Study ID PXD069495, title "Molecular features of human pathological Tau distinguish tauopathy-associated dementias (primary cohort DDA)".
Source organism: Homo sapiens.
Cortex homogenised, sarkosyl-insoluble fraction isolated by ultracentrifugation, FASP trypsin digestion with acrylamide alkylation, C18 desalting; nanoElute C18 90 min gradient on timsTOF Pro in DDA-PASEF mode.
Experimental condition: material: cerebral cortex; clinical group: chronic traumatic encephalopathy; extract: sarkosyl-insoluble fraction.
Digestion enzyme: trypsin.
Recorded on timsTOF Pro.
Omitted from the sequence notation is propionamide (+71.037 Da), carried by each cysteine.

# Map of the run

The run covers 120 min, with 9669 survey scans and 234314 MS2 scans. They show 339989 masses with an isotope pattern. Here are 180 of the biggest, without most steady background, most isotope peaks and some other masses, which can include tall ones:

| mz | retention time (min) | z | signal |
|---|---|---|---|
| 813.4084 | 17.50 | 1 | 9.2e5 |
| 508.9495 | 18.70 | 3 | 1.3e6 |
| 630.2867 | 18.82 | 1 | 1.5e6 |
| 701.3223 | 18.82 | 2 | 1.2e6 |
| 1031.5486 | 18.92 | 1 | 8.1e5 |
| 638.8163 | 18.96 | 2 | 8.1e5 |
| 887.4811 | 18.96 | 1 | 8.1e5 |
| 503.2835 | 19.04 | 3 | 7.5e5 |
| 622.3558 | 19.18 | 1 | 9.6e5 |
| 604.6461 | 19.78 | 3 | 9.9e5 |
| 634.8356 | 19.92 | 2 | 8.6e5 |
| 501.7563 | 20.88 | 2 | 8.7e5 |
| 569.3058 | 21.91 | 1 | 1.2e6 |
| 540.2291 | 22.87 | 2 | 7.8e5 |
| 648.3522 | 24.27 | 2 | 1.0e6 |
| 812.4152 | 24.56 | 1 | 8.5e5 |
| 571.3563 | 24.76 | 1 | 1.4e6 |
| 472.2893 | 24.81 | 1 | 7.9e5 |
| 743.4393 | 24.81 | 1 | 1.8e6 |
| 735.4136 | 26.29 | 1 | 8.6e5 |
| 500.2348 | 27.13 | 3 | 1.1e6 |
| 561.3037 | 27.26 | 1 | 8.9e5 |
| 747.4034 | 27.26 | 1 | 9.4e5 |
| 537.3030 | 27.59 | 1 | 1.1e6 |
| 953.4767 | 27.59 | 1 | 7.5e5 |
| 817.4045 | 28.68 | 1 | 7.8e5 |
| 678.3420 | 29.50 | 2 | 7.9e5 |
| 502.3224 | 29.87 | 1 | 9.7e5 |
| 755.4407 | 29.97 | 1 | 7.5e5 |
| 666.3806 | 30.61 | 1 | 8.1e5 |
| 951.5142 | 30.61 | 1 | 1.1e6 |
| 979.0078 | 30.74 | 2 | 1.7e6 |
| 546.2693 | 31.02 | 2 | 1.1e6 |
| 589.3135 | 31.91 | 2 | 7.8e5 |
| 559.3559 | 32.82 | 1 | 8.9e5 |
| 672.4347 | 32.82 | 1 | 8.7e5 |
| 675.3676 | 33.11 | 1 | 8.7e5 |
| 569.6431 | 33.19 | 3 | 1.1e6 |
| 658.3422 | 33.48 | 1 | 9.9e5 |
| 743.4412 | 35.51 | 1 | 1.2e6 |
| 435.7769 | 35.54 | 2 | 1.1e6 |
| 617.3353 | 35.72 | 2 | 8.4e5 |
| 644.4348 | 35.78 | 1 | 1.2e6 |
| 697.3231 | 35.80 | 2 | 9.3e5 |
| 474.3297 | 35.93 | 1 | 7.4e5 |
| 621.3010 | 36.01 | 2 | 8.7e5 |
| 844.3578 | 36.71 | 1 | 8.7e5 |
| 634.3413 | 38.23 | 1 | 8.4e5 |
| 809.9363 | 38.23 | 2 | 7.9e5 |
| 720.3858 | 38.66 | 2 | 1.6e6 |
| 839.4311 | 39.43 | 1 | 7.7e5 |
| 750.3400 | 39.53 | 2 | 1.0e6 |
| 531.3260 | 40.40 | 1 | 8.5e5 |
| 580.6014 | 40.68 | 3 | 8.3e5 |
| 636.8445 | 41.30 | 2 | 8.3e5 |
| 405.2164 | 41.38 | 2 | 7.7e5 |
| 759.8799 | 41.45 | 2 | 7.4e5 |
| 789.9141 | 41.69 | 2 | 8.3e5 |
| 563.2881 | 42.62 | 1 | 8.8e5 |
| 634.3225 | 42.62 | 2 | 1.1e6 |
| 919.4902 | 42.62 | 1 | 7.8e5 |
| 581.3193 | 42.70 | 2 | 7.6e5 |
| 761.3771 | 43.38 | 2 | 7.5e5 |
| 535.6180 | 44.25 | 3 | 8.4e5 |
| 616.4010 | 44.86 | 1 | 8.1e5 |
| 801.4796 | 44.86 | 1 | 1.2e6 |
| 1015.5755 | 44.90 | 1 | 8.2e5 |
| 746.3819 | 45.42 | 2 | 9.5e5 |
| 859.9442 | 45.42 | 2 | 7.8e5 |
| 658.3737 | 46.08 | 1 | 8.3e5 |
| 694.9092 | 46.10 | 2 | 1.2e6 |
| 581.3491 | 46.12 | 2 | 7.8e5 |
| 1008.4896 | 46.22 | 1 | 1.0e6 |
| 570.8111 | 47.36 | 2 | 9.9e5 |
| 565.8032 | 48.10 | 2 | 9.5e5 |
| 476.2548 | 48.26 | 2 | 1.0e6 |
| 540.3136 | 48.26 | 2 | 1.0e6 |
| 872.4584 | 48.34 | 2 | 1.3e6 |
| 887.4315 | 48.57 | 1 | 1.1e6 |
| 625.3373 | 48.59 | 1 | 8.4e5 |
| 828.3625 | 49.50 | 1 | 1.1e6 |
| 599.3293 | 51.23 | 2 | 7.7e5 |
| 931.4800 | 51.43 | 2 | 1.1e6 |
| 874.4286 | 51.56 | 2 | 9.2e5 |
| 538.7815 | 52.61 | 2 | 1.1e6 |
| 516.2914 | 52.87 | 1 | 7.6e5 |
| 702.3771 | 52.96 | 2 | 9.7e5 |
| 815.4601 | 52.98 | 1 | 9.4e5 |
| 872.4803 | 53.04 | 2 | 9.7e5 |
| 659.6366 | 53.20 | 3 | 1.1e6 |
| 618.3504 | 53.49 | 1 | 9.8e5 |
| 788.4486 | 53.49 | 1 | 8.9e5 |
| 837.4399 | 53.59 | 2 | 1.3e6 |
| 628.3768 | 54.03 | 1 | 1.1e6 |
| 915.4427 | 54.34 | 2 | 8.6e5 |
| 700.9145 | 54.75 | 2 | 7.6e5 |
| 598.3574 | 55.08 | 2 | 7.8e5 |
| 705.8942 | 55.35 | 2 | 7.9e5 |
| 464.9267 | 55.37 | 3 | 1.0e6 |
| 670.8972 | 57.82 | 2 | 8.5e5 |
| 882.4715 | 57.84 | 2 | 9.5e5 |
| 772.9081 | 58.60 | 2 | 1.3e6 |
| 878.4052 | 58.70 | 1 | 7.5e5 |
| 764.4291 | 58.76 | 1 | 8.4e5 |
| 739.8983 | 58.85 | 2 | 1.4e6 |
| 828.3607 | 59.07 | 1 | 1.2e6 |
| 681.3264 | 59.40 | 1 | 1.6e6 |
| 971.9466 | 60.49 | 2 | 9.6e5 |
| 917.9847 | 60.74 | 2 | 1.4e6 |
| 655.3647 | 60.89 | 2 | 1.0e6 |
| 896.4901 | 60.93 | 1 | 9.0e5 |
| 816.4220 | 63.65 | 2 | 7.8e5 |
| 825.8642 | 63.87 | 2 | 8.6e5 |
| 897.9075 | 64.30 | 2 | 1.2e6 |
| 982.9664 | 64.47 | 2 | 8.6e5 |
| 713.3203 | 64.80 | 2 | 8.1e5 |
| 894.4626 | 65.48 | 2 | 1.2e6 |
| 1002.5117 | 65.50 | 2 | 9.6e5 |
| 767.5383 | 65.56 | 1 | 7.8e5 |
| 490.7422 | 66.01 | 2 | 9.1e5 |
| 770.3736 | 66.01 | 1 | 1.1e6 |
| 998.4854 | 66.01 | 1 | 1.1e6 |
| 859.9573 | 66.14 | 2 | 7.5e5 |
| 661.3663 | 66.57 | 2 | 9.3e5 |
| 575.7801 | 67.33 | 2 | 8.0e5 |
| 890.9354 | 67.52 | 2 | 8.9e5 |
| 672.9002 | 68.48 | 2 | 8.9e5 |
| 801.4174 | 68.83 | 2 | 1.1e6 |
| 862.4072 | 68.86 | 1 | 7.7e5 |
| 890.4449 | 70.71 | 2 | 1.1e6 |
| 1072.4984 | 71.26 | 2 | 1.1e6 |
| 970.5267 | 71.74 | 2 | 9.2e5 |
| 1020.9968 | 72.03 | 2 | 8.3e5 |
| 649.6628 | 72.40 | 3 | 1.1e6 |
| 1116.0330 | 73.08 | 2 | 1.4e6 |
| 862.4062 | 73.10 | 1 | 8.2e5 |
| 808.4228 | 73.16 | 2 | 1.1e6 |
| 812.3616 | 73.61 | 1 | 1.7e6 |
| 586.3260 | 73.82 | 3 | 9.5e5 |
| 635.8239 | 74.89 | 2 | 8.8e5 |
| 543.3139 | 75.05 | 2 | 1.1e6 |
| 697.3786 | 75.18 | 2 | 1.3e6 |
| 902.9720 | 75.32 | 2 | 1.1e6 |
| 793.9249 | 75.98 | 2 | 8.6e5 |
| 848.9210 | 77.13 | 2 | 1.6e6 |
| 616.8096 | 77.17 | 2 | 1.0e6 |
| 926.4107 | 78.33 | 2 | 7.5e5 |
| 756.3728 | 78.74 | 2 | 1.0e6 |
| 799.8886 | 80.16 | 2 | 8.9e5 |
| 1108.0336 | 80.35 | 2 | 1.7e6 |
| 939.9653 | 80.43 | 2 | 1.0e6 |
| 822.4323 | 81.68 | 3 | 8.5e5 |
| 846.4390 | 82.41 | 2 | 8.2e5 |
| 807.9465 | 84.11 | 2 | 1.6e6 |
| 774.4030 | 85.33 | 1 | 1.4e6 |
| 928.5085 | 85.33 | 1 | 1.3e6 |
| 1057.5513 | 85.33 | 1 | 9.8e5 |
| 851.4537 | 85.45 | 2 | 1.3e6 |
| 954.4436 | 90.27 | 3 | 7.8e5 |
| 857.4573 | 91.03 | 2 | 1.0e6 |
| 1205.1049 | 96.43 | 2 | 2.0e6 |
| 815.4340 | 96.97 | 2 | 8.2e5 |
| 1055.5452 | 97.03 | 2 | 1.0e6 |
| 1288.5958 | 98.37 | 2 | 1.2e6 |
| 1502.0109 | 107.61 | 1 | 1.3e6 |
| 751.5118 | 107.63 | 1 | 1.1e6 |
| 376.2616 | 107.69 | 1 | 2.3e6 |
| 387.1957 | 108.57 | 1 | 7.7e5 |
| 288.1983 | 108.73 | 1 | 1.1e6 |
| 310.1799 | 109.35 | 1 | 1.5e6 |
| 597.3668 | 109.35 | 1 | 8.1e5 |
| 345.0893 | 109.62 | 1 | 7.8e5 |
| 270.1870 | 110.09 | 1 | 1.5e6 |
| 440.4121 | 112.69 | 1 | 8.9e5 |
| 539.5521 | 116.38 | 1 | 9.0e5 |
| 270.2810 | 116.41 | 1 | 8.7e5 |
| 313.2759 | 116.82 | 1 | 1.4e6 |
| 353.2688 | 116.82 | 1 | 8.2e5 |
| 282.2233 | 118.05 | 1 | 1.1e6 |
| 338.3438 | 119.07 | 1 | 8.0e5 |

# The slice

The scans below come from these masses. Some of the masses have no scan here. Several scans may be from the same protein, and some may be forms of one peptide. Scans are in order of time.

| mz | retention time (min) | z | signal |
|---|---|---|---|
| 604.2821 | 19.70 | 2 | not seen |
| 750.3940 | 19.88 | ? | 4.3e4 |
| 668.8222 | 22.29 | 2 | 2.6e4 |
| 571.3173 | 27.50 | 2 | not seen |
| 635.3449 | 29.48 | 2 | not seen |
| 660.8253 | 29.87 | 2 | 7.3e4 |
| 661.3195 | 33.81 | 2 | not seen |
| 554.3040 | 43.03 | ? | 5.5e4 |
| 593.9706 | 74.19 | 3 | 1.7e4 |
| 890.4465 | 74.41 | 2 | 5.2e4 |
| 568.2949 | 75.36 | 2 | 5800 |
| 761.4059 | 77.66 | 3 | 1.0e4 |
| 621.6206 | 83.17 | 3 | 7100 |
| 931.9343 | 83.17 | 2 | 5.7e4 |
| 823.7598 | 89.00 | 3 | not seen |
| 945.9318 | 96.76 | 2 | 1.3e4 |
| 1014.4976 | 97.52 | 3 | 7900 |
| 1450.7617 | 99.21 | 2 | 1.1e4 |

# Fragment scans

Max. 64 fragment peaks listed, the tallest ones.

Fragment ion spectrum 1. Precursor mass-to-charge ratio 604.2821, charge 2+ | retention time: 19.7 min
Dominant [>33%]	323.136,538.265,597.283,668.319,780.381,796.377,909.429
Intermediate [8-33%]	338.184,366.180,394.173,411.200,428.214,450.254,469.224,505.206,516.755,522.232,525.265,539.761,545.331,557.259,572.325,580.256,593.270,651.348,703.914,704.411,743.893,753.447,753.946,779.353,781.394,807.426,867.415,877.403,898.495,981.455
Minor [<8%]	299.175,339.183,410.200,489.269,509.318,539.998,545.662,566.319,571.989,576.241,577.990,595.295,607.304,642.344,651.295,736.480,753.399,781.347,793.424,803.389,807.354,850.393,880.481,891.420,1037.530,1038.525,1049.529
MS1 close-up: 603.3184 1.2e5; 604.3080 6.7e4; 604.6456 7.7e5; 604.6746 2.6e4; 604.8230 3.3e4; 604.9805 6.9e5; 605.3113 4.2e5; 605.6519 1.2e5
Peaks accounted for: 338.184 [y2], 469.224 [y3], 597.283 [y4], 668.319 [y5], 796.377 [y6], 867.415 [y7], 981.455 [y8], 539.761 [y9++], 580.256 [y4-NH3], 651.295 [y5-NH3], 779.353 [y6-NH3], 850.393 [y7-NH3], 323.136 [b3-H2O], 394.173 [b4-H2O], 522.232 [b5-H2O], 593.270 [b6-H2O], 411.200 [internal PNAQ]
Interpretation: EPNAQAQMYR
Estimated probability: 0.99

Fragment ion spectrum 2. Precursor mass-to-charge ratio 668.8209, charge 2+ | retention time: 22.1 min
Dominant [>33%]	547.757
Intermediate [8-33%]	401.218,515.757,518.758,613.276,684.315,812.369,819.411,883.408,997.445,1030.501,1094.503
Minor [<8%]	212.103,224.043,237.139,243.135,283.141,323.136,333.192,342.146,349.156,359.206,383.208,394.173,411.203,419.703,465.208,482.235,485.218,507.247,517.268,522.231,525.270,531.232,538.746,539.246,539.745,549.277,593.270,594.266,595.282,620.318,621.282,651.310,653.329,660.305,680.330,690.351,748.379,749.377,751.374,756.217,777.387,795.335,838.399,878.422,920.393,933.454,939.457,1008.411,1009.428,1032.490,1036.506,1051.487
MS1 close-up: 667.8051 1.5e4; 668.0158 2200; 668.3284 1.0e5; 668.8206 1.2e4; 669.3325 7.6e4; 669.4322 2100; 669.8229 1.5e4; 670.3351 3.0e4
Peaks accounted for: 485.218 [y3], 613.276 [y4], 684.315 [y5], 812.369 [y6], 883.408 [y7], 997.445 [y8], 1094.503 [y9], 547.757 [y9++], 243.135 [b2], 525.270 [b5], 653.329 [b6], 549.277 [y4-CH4SO], 620.318 [y5-CH4SO], 748.379 [y6-CH4SO], 795.335 [y6-NH3], 819.411 [y7-CH4SO], 933.454 [y8-CH4SO], 1030.501 [y9-CH4SO], 515.757 [y9-CH4SO++], 539.246 [y9-NH3++], 507.247 [b5-H2O], 660.305 [p-NH3++], 212.103 [internal PN], 283.141 [internal PNA], 482.235 [internal PNAQA], 539.745 [y9-NH3++ 13C]
Interpretation: LEPNAQAQM(+15.99)YR
Estimated probability: 0.99

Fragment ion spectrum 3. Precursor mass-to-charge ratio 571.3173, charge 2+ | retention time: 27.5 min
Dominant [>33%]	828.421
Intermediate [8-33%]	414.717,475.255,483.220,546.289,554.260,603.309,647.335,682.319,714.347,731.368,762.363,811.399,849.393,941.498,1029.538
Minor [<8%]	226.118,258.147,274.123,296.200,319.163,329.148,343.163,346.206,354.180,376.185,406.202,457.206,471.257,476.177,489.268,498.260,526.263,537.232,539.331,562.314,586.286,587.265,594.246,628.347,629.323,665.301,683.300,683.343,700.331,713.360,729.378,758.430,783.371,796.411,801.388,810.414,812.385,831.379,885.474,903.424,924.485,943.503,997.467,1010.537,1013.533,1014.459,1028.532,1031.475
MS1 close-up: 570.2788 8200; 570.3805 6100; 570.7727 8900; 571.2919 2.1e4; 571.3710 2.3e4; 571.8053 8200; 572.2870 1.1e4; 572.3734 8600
Peaks accounted for: 346.206 [y3], 475.255 [y4], 603.309 [y5], 731.368 [y6], 828.421 [y7], 414.717 [y7++], 941.498 [y8], 471.257 [y8++], 1028.532 [y9], 796.411 [b7], 258.147 [y2-NH3], 586.286 [y5-NH3], 713.360 [y6-H2O], 714.347 [y6-NH3], 810.414 [y7-H2O], 811.399 [y7-NH3], 406.202 [y7-NH3++], 924.485 [y8-NH3], 1010.537 [y9-H2O], 296.200 [b3-H2O], 562.314 [p-H2O++], 226.118 [internal PQ], 329.148 [internal QEA], 354.180 [internal PQQ], 457.206 [internal QQEA], 483.220 [internal PQQE], 554.260 [internal PQQEA], 682.319 [internal PQQEAQ], 1029.538 [y9 13C]
Interpretation: LSLPQQEAQK
Estimated probability: 0.99

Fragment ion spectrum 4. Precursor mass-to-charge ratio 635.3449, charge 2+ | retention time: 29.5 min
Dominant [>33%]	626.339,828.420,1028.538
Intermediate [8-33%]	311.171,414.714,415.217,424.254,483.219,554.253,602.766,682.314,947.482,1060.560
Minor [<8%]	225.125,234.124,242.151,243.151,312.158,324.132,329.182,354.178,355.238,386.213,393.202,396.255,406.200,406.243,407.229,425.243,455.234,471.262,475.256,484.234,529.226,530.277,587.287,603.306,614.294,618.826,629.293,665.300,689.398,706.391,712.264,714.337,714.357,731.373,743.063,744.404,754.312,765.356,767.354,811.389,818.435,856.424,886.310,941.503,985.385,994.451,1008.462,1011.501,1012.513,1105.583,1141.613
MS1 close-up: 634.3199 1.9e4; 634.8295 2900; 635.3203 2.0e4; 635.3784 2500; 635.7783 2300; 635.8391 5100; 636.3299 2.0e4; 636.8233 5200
Relative to scan 3, the neutral mass is about 128.06 Da heavier. Shared peaks include that scan's y4, y5, y6, y7, y7++, y8, y8++ and y9.
Peaks accounted for: 475.256 [y4], 603.306 [y5], 731.373 [y6], 828.420 [y7], 414.714 [y7++], 941.503 [y8], 471.262 [y8++], 1028.538 [y9], 1141.613 [y10], 242.151 [b2], 329.182 [b3], 714.337 [y6-NH3], 811.389 [y7-NH3], 406.200 [y7-NH3++], 1011.501 [y9-NH3], 225.125 [b2-NH3], 311.171 [b3-H2O], 312.158 [b3-NH3], 424.254 [b4-H2O], 425.243 [b4-NH3], 1105.583 [b10-H2O], 626.339 [p-H2O++], 354.178 [internal PQQ], 483.219 [internal PQQE], 682.314 [internal PQQEAQ], 1012.513 [y9-NH3 13C]
Interpretation: QLSLPQQEAQK
Estimated probability: 0.99

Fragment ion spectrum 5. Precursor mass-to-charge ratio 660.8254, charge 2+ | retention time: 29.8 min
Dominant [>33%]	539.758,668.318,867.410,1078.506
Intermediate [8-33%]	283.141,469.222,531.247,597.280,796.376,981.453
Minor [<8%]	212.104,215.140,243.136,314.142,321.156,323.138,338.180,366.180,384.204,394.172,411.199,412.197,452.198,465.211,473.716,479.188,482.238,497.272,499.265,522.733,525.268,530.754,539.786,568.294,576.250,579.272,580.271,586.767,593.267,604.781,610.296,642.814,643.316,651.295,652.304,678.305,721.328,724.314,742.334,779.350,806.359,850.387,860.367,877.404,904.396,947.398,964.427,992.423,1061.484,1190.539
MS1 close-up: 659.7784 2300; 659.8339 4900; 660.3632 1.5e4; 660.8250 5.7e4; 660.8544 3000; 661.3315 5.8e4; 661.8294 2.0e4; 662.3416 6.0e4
Compared with scan 2, the neutral mass is about 15.99 Da lighter. Shared peaks include scan 2's b2 and b5. Moved by the same mass: scan 2's y3 to 469.222, y4 to 597.280, y5 to 668.318, y6 to 796.376, y7 to 867.410.
Peaks accounted for: 338.180 [y2], 469.222 [y3], 597.280 [y4], 668.318 [y5], 796.376 [y6], 867.410 [y7], 981.453 [y8], 1078.506 [y9], 539.758 [y9++], 243.136 [b2], 525.268 [b5], 321.156 [y2-NH3], 452.198 [y3-NH3], 579.272 [y4-H2O], 651.295 [y5-NH3], 779.350 [y6-NH3], 850.387 [y7-NH3], 964.427 [y8-NH3], 1061.484 [y9-NH3], 531.247 [y9-NH3++], 215.140 [a2], 497.272 [a5], 652.304 [p-NH3++], 212.104 [internal PN], 283.141 [internal PNA], 411.199 [internal PNAQ], 482.238 [internal PNAQA], 610.296 [internal PNAQAQ]
Interpretation: LEPNAQAQMYR
Estimated probability: 0.99

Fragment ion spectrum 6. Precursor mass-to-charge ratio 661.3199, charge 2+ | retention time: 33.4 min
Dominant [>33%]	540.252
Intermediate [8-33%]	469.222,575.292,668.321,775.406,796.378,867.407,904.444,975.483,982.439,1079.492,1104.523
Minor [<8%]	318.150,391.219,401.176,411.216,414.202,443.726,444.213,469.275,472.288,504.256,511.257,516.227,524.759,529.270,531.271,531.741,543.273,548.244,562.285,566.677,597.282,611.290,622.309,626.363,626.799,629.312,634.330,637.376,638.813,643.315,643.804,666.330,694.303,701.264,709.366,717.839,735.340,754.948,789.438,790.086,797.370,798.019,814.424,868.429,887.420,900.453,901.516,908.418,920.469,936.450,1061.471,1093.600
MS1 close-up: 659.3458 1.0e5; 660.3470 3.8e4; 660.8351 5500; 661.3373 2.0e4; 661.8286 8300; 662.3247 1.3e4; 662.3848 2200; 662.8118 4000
Compared with scan 5, this peptide measures about 0.99 Da heavier. The peaks in common include that scan's y3, y4, y5, y6 and y7. Moved by the same mass, divided by the ion's charge: scan 5's y8 to 982.439, y9 to 1079.492, y9++ to 540.252.
Peaks accounted for: 469.222 [y3], 597.282 [y4], 668.321 [y5], 796.378 [y6], 867.407 [y7], 982.439 [y8], 1079.492 [y9], 540.252 [y9++], 531.741 [y9-NH3++]
Interpretation: LEPN(+0.98)AQAQMYR
Estimated probability: 0.99

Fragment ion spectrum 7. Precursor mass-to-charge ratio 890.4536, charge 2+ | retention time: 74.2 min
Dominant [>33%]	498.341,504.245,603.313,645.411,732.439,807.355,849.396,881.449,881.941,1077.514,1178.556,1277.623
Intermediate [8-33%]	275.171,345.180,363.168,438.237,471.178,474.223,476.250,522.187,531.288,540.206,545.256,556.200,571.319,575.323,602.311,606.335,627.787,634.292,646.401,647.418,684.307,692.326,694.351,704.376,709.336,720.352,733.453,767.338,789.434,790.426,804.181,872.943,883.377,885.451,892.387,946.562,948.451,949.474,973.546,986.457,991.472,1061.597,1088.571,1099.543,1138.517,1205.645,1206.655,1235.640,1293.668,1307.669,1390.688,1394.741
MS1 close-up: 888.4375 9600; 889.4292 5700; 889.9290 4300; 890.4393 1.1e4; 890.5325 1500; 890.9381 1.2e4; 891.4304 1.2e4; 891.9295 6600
Peaks accounted for: 275.171 [y3], 789.434 [y7], 973.546 [y9], 1088.571 [y10], 1235.640 [y11], 345.180 [b3], 474.223 [b4], 545.256 [b5], 692.326 [b6], 807.355 [b7], 991.472 [b9], 881.449 [p-H2O++], 881.941 [p-NH3++]
Interpretation: SKEEAFDAICQLVAGK
Estimated probability: 0.90

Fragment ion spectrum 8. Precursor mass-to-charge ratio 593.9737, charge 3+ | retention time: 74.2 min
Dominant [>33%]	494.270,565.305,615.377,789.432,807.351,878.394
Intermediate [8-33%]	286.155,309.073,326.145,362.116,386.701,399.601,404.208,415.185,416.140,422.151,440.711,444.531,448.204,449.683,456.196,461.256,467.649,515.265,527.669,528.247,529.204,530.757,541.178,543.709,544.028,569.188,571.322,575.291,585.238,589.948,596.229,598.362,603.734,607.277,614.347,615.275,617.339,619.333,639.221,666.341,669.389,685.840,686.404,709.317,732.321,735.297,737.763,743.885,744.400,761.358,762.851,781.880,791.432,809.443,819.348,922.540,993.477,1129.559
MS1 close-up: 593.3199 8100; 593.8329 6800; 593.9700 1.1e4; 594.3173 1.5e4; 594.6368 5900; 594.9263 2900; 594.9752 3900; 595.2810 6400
Peaks accounted for: 615.377 [y6], 789.432 [y7], 807.351 [b7], 878.394 [b8], 598.362 [y6-NH3], 386.701 [y7-NH3++], 515.265 [internal CQLV]
Interpretation: SKEEAFDAICQLVAGK
Estimated probability: 0.90

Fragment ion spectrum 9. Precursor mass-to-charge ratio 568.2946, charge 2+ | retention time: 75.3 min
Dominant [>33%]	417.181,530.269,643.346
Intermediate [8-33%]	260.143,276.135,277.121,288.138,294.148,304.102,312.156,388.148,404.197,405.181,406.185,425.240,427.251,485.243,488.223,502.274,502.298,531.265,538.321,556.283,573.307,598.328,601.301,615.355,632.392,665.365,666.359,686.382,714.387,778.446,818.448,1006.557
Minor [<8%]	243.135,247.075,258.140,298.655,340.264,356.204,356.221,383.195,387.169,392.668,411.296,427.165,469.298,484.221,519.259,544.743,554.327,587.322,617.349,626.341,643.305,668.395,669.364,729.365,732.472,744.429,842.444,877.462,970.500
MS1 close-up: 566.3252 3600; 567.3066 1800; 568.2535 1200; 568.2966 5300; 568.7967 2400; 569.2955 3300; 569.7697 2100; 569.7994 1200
Peaks accounted for: 294.148 [y2], 288.138 [b2], 417.181 [b3], 530.269 [b4], 643.346 [b5], 714.387 [b6], 842.444 [b7], 970.500 [b8], 276.135 [y2-H2O], 277.121 [y2-NH3], 404.197 [y3-H2O], 405.181 [y3-NH3], 260.143 [a2], 502.274 [a4], 615.355 [a5], 356.221 [internal ELL]
Interpretation: LCELLAQQF
Estimated probability: 0.99

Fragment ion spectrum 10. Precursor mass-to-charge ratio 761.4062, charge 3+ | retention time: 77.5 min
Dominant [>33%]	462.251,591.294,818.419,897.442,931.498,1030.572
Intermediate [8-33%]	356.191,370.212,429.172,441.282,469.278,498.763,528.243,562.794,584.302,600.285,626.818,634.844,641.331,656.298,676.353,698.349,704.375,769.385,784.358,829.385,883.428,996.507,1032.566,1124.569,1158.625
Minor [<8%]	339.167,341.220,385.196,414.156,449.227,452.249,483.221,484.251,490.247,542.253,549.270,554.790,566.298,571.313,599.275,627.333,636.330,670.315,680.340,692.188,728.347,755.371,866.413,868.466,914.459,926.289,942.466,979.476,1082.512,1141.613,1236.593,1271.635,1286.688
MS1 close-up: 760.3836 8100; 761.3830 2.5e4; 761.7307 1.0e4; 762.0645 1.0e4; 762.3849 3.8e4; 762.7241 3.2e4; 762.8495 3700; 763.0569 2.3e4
Peaks accounted for: 462.251 [y3], 591.294 [y4], 704.375 [y5], 818.419 [y6], 931.498 [y7], 1030.572 [y8], 1158.625 [y9], 1286.688 [y10], 370.212 [b4], 469.278 [b5], 584.302 [b6], 641.331 [b7], 698.349 [b8], 769.385 [b9], 897.442 [b10], 996.507 [b11], 1124.569 [b12], 1141.613 [y9-NH3], 571.313 [y9-NH3++], 634.844 [y10-H2O++], 452.249 [b5-NH3], 566.298 [b6-H2O], 680.340 [b8-H2O], 979.476 [b11-NH3], 441.282 [a5], 341.220 [internal QVL], 356.191 [internal QVQ], 484.251 [internal QVQQ]
Interpretation: VAAQVDGGAQVQQVLNIECLR
Estimated probability: 0.99

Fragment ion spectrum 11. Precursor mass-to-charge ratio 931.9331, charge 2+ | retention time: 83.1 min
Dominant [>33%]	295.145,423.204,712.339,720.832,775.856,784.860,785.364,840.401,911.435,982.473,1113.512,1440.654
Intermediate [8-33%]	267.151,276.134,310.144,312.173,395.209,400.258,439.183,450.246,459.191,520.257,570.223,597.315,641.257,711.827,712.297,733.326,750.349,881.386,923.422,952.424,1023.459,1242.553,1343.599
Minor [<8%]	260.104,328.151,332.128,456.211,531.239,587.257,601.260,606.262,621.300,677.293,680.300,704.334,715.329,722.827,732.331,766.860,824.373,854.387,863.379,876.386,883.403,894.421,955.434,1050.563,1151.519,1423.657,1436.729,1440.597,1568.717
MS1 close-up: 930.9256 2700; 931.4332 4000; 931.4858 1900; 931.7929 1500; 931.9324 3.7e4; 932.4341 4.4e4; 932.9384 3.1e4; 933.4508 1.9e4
Peaks accounted for: 450.246 [y3], 597.315 [y4], 712.339 [y5], 840.401 [y6], 911.435 [y7], 982.473 [y8], 1113.512 [y9], 1242.553 [y10], 1343.599 [y11], 1440.654 [y12], 720.832 [y12++], 1568.717 [y13], 784.860 [y13++], 295.145 [b2], 423.204 [b3], 520.257 [b4], 621.300 [b5], 750.349 [b6], 881.386 [b7], 952.424 [b8], 1023.459 [b9], 1151.519 [b10], 711.827 [y12-H2O++], 775.856 [y13-H2O++], 732.331 [b6-H2O], 733.326 [b6-NH3], 863.379 [b7-H2O], 267.151 [a2], 395.209 [a3], 923.422 [p-NH3++], 276.134 [internal FQ], 328.151 [internal PTE], 332.128 [internal EMA], 456.211 [internal QPTE], 459.191 [internal PTEM], 601.260 [internal PTEMAA], 785.364 [y13++ 13C]
Interpretation: FFQPTEMAAQDFFQR
Estimated probability: 0.99

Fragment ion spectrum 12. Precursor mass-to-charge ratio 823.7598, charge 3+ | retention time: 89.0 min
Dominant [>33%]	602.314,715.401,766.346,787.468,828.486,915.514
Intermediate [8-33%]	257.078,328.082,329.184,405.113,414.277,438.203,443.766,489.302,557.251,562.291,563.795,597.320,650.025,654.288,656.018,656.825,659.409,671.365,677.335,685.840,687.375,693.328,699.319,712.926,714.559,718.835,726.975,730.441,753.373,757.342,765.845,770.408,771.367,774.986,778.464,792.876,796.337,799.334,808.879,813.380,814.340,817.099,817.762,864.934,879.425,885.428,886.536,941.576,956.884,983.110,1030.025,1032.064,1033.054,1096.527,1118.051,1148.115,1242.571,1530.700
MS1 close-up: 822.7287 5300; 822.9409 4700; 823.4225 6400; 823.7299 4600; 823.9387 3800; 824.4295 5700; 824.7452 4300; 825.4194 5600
Peaks accounted for: 489.302 [y4], 659.409 [y6], 730.441 [y7], 787.468 [y8], 886.536 [y9], 443.766 [y9++], 687.375 [y13++], 329.184 [b4], 770.408 [b8], 885.428 [b9], 1096.527 [b11], 753.373 [b8-NH3], 817.762 [p-H2O+++]
Interpretation: GSALLDNVDPNPENFVGAGIIQTK
Estimated probability: 0.90

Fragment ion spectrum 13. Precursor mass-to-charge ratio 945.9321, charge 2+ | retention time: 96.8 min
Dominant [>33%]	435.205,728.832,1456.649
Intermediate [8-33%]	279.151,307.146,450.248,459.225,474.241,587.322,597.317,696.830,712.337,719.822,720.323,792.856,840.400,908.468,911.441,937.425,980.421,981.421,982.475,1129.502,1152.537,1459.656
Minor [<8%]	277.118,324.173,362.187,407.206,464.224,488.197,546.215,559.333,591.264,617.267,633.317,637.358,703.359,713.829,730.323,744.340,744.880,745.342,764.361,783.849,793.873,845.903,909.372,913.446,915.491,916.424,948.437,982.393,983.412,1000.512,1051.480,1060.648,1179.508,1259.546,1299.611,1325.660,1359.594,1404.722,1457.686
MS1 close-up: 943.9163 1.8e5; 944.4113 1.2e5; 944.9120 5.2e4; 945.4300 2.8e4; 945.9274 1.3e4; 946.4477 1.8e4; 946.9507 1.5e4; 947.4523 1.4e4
Peaks accounted for: 450.248 [y3], 597.317 [y4], 712.337 [y5], 840.400 [y6], 911.441 [y7], 982.475 [y8], 909.372 [b7], 980.421 [b8], 1179.508 [b10], 937.425 [p-NH3++], 981.421 [b8 13C]
Interpretation: (+27.99)-FFQPTEMAAQDFFQR
Estimated probability: 0.30

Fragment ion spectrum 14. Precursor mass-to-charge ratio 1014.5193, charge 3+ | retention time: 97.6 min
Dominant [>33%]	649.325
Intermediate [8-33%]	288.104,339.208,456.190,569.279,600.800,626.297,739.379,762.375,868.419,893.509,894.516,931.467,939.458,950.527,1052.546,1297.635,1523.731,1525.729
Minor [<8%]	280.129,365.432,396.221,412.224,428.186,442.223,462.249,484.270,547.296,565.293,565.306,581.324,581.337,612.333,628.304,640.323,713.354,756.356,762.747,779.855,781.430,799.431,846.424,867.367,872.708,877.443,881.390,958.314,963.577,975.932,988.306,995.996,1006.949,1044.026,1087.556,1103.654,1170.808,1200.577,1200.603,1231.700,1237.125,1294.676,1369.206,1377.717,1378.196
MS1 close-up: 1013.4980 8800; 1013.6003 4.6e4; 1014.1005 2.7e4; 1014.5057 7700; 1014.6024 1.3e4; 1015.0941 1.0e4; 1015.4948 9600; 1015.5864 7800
Peaks accounted for: 877.443 [y8], 1200.577 [y11], 600.800 [y11++], 1297.635 [y12], 649.325 [y12++], 1523.731 [y14], 762.375 [y14++], 931.467 [y17++], 1087.556 [y20++], 1237.125 [y23++], 1377.717 [y26++], 288.104 [b2], 456.190 [b4], 569.279 [b5], 626.297 [b6], 739.379 [b7], 868.419 [b8], 939.458 [b9], 1052.546 [b10], 640.323 [y12-H2O++], 1369.206 [y26-NH3++], 565.293 [internal PLQPE], 581.324 [internal PALGLE]
Interpretation: (+42.01)-ACPALGLEALQPLQPEPPPEPAFSEAQK
Estimated probability: 0.90

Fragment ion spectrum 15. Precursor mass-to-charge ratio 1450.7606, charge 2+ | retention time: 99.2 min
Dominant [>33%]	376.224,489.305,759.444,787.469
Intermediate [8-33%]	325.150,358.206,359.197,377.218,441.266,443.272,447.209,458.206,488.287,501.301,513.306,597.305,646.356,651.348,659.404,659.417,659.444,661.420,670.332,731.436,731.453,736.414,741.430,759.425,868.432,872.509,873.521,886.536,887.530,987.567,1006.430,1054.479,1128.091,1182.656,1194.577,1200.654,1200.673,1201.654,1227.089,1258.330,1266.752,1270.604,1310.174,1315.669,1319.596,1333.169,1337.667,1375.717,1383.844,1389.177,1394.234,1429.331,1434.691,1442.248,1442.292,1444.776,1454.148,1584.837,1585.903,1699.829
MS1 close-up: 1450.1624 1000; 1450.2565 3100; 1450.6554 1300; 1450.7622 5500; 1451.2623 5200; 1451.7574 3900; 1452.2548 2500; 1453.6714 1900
Peaks accounted for: 376.224 [y3], 489.305 [y4], 659.404 [y6], 787.469 [y8], 886.536 [y9], 1584.837 [y15], 488.287 [b5], 646.356 [b7], 759.444 [b8], 872.509 [b9], 987.567 [b10], 1200.654 [b12], 1315.669 [b13], 358.206 [y3-H2O], 359.197 [y3-NH3], 741.430 [b8-H2O], 1182.656 [b12-H2O], 1201.654 [b12 13C]
Interpretation: LLGFGSALLDNVDPNPENFVGAGIIQTK as its M+1 isotope
Estimated probability: 0.65
Runners-up: LLGFGSALLDN(+0.98)VDPNPENFVGAGIIQTK 0.15

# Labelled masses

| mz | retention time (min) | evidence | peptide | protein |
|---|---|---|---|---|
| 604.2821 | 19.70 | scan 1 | EPNAQAQMYR | AP2A1 |
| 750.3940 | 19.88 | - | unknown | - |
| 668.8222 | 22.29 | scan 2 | LEPNAQAQM(+15.99)YR | AP2A1 |
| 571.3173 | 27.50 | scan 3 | LSLPQQEAQK | AP2A1 |
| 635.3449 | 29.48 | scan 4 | QLSLPQQEAQK | AP2A1 |
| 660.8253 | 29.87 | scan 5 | LEPNAQAQMYR | AP2A1 |
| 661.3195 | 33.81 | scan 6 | LEPN(+0.98)AQAQMYR | AP2A1 |
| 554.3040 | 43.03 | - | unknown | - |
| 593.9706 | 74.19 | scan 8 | SKEEAFDAICQLVAGK | TPPP3 |
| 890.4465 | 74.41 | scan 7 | SKEEAFDAICQLVAGK | TPPP3 |
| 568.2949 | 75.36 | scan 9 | LCELLAQQF | AP2A1 |
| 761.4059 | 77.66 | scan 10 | VAAQVDGGAQVQQVLNIECLR | AP2A1 |
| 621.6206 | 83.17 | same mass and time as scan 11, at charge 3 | FFQPTEMAAQDFFQR | AP2A1 |
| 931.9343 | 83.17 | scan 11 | FFQPTEMAAQDFFQR | AP2A1 |
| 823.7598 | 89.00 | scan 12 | GSALLDNVDPNPENFVGAGIIQTK | AP2A1 |
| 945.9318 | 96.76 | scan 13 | (+27.99)-FFQPTEMAAQDFFQR (only a guess) | AP2A1, if the peptide is right |
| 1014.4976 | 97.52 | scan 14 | (+42.01)-ACPALGLEALQPLQPEPPPEPAFSEAQK | LIMCH1 |
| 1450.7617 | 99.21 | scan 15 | LLGFGSALLDNVDPNPENFVGAGIIQTK as its M+1 isotope (uncertain) | AP2A1, if the peptide is right |

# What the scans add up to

- Scans 1, 2, 3, 4, 5, 6, 9, 10, 11 and 12: 8 peptides of AP-2 complex subunit alpha-1 (AP2A1, O95782). These scans cover residues 812-832, 864-878, 881-891, 912-935, 945-955 and 969-977 of its 977 residues. Scans 13 and 15 may belong here too.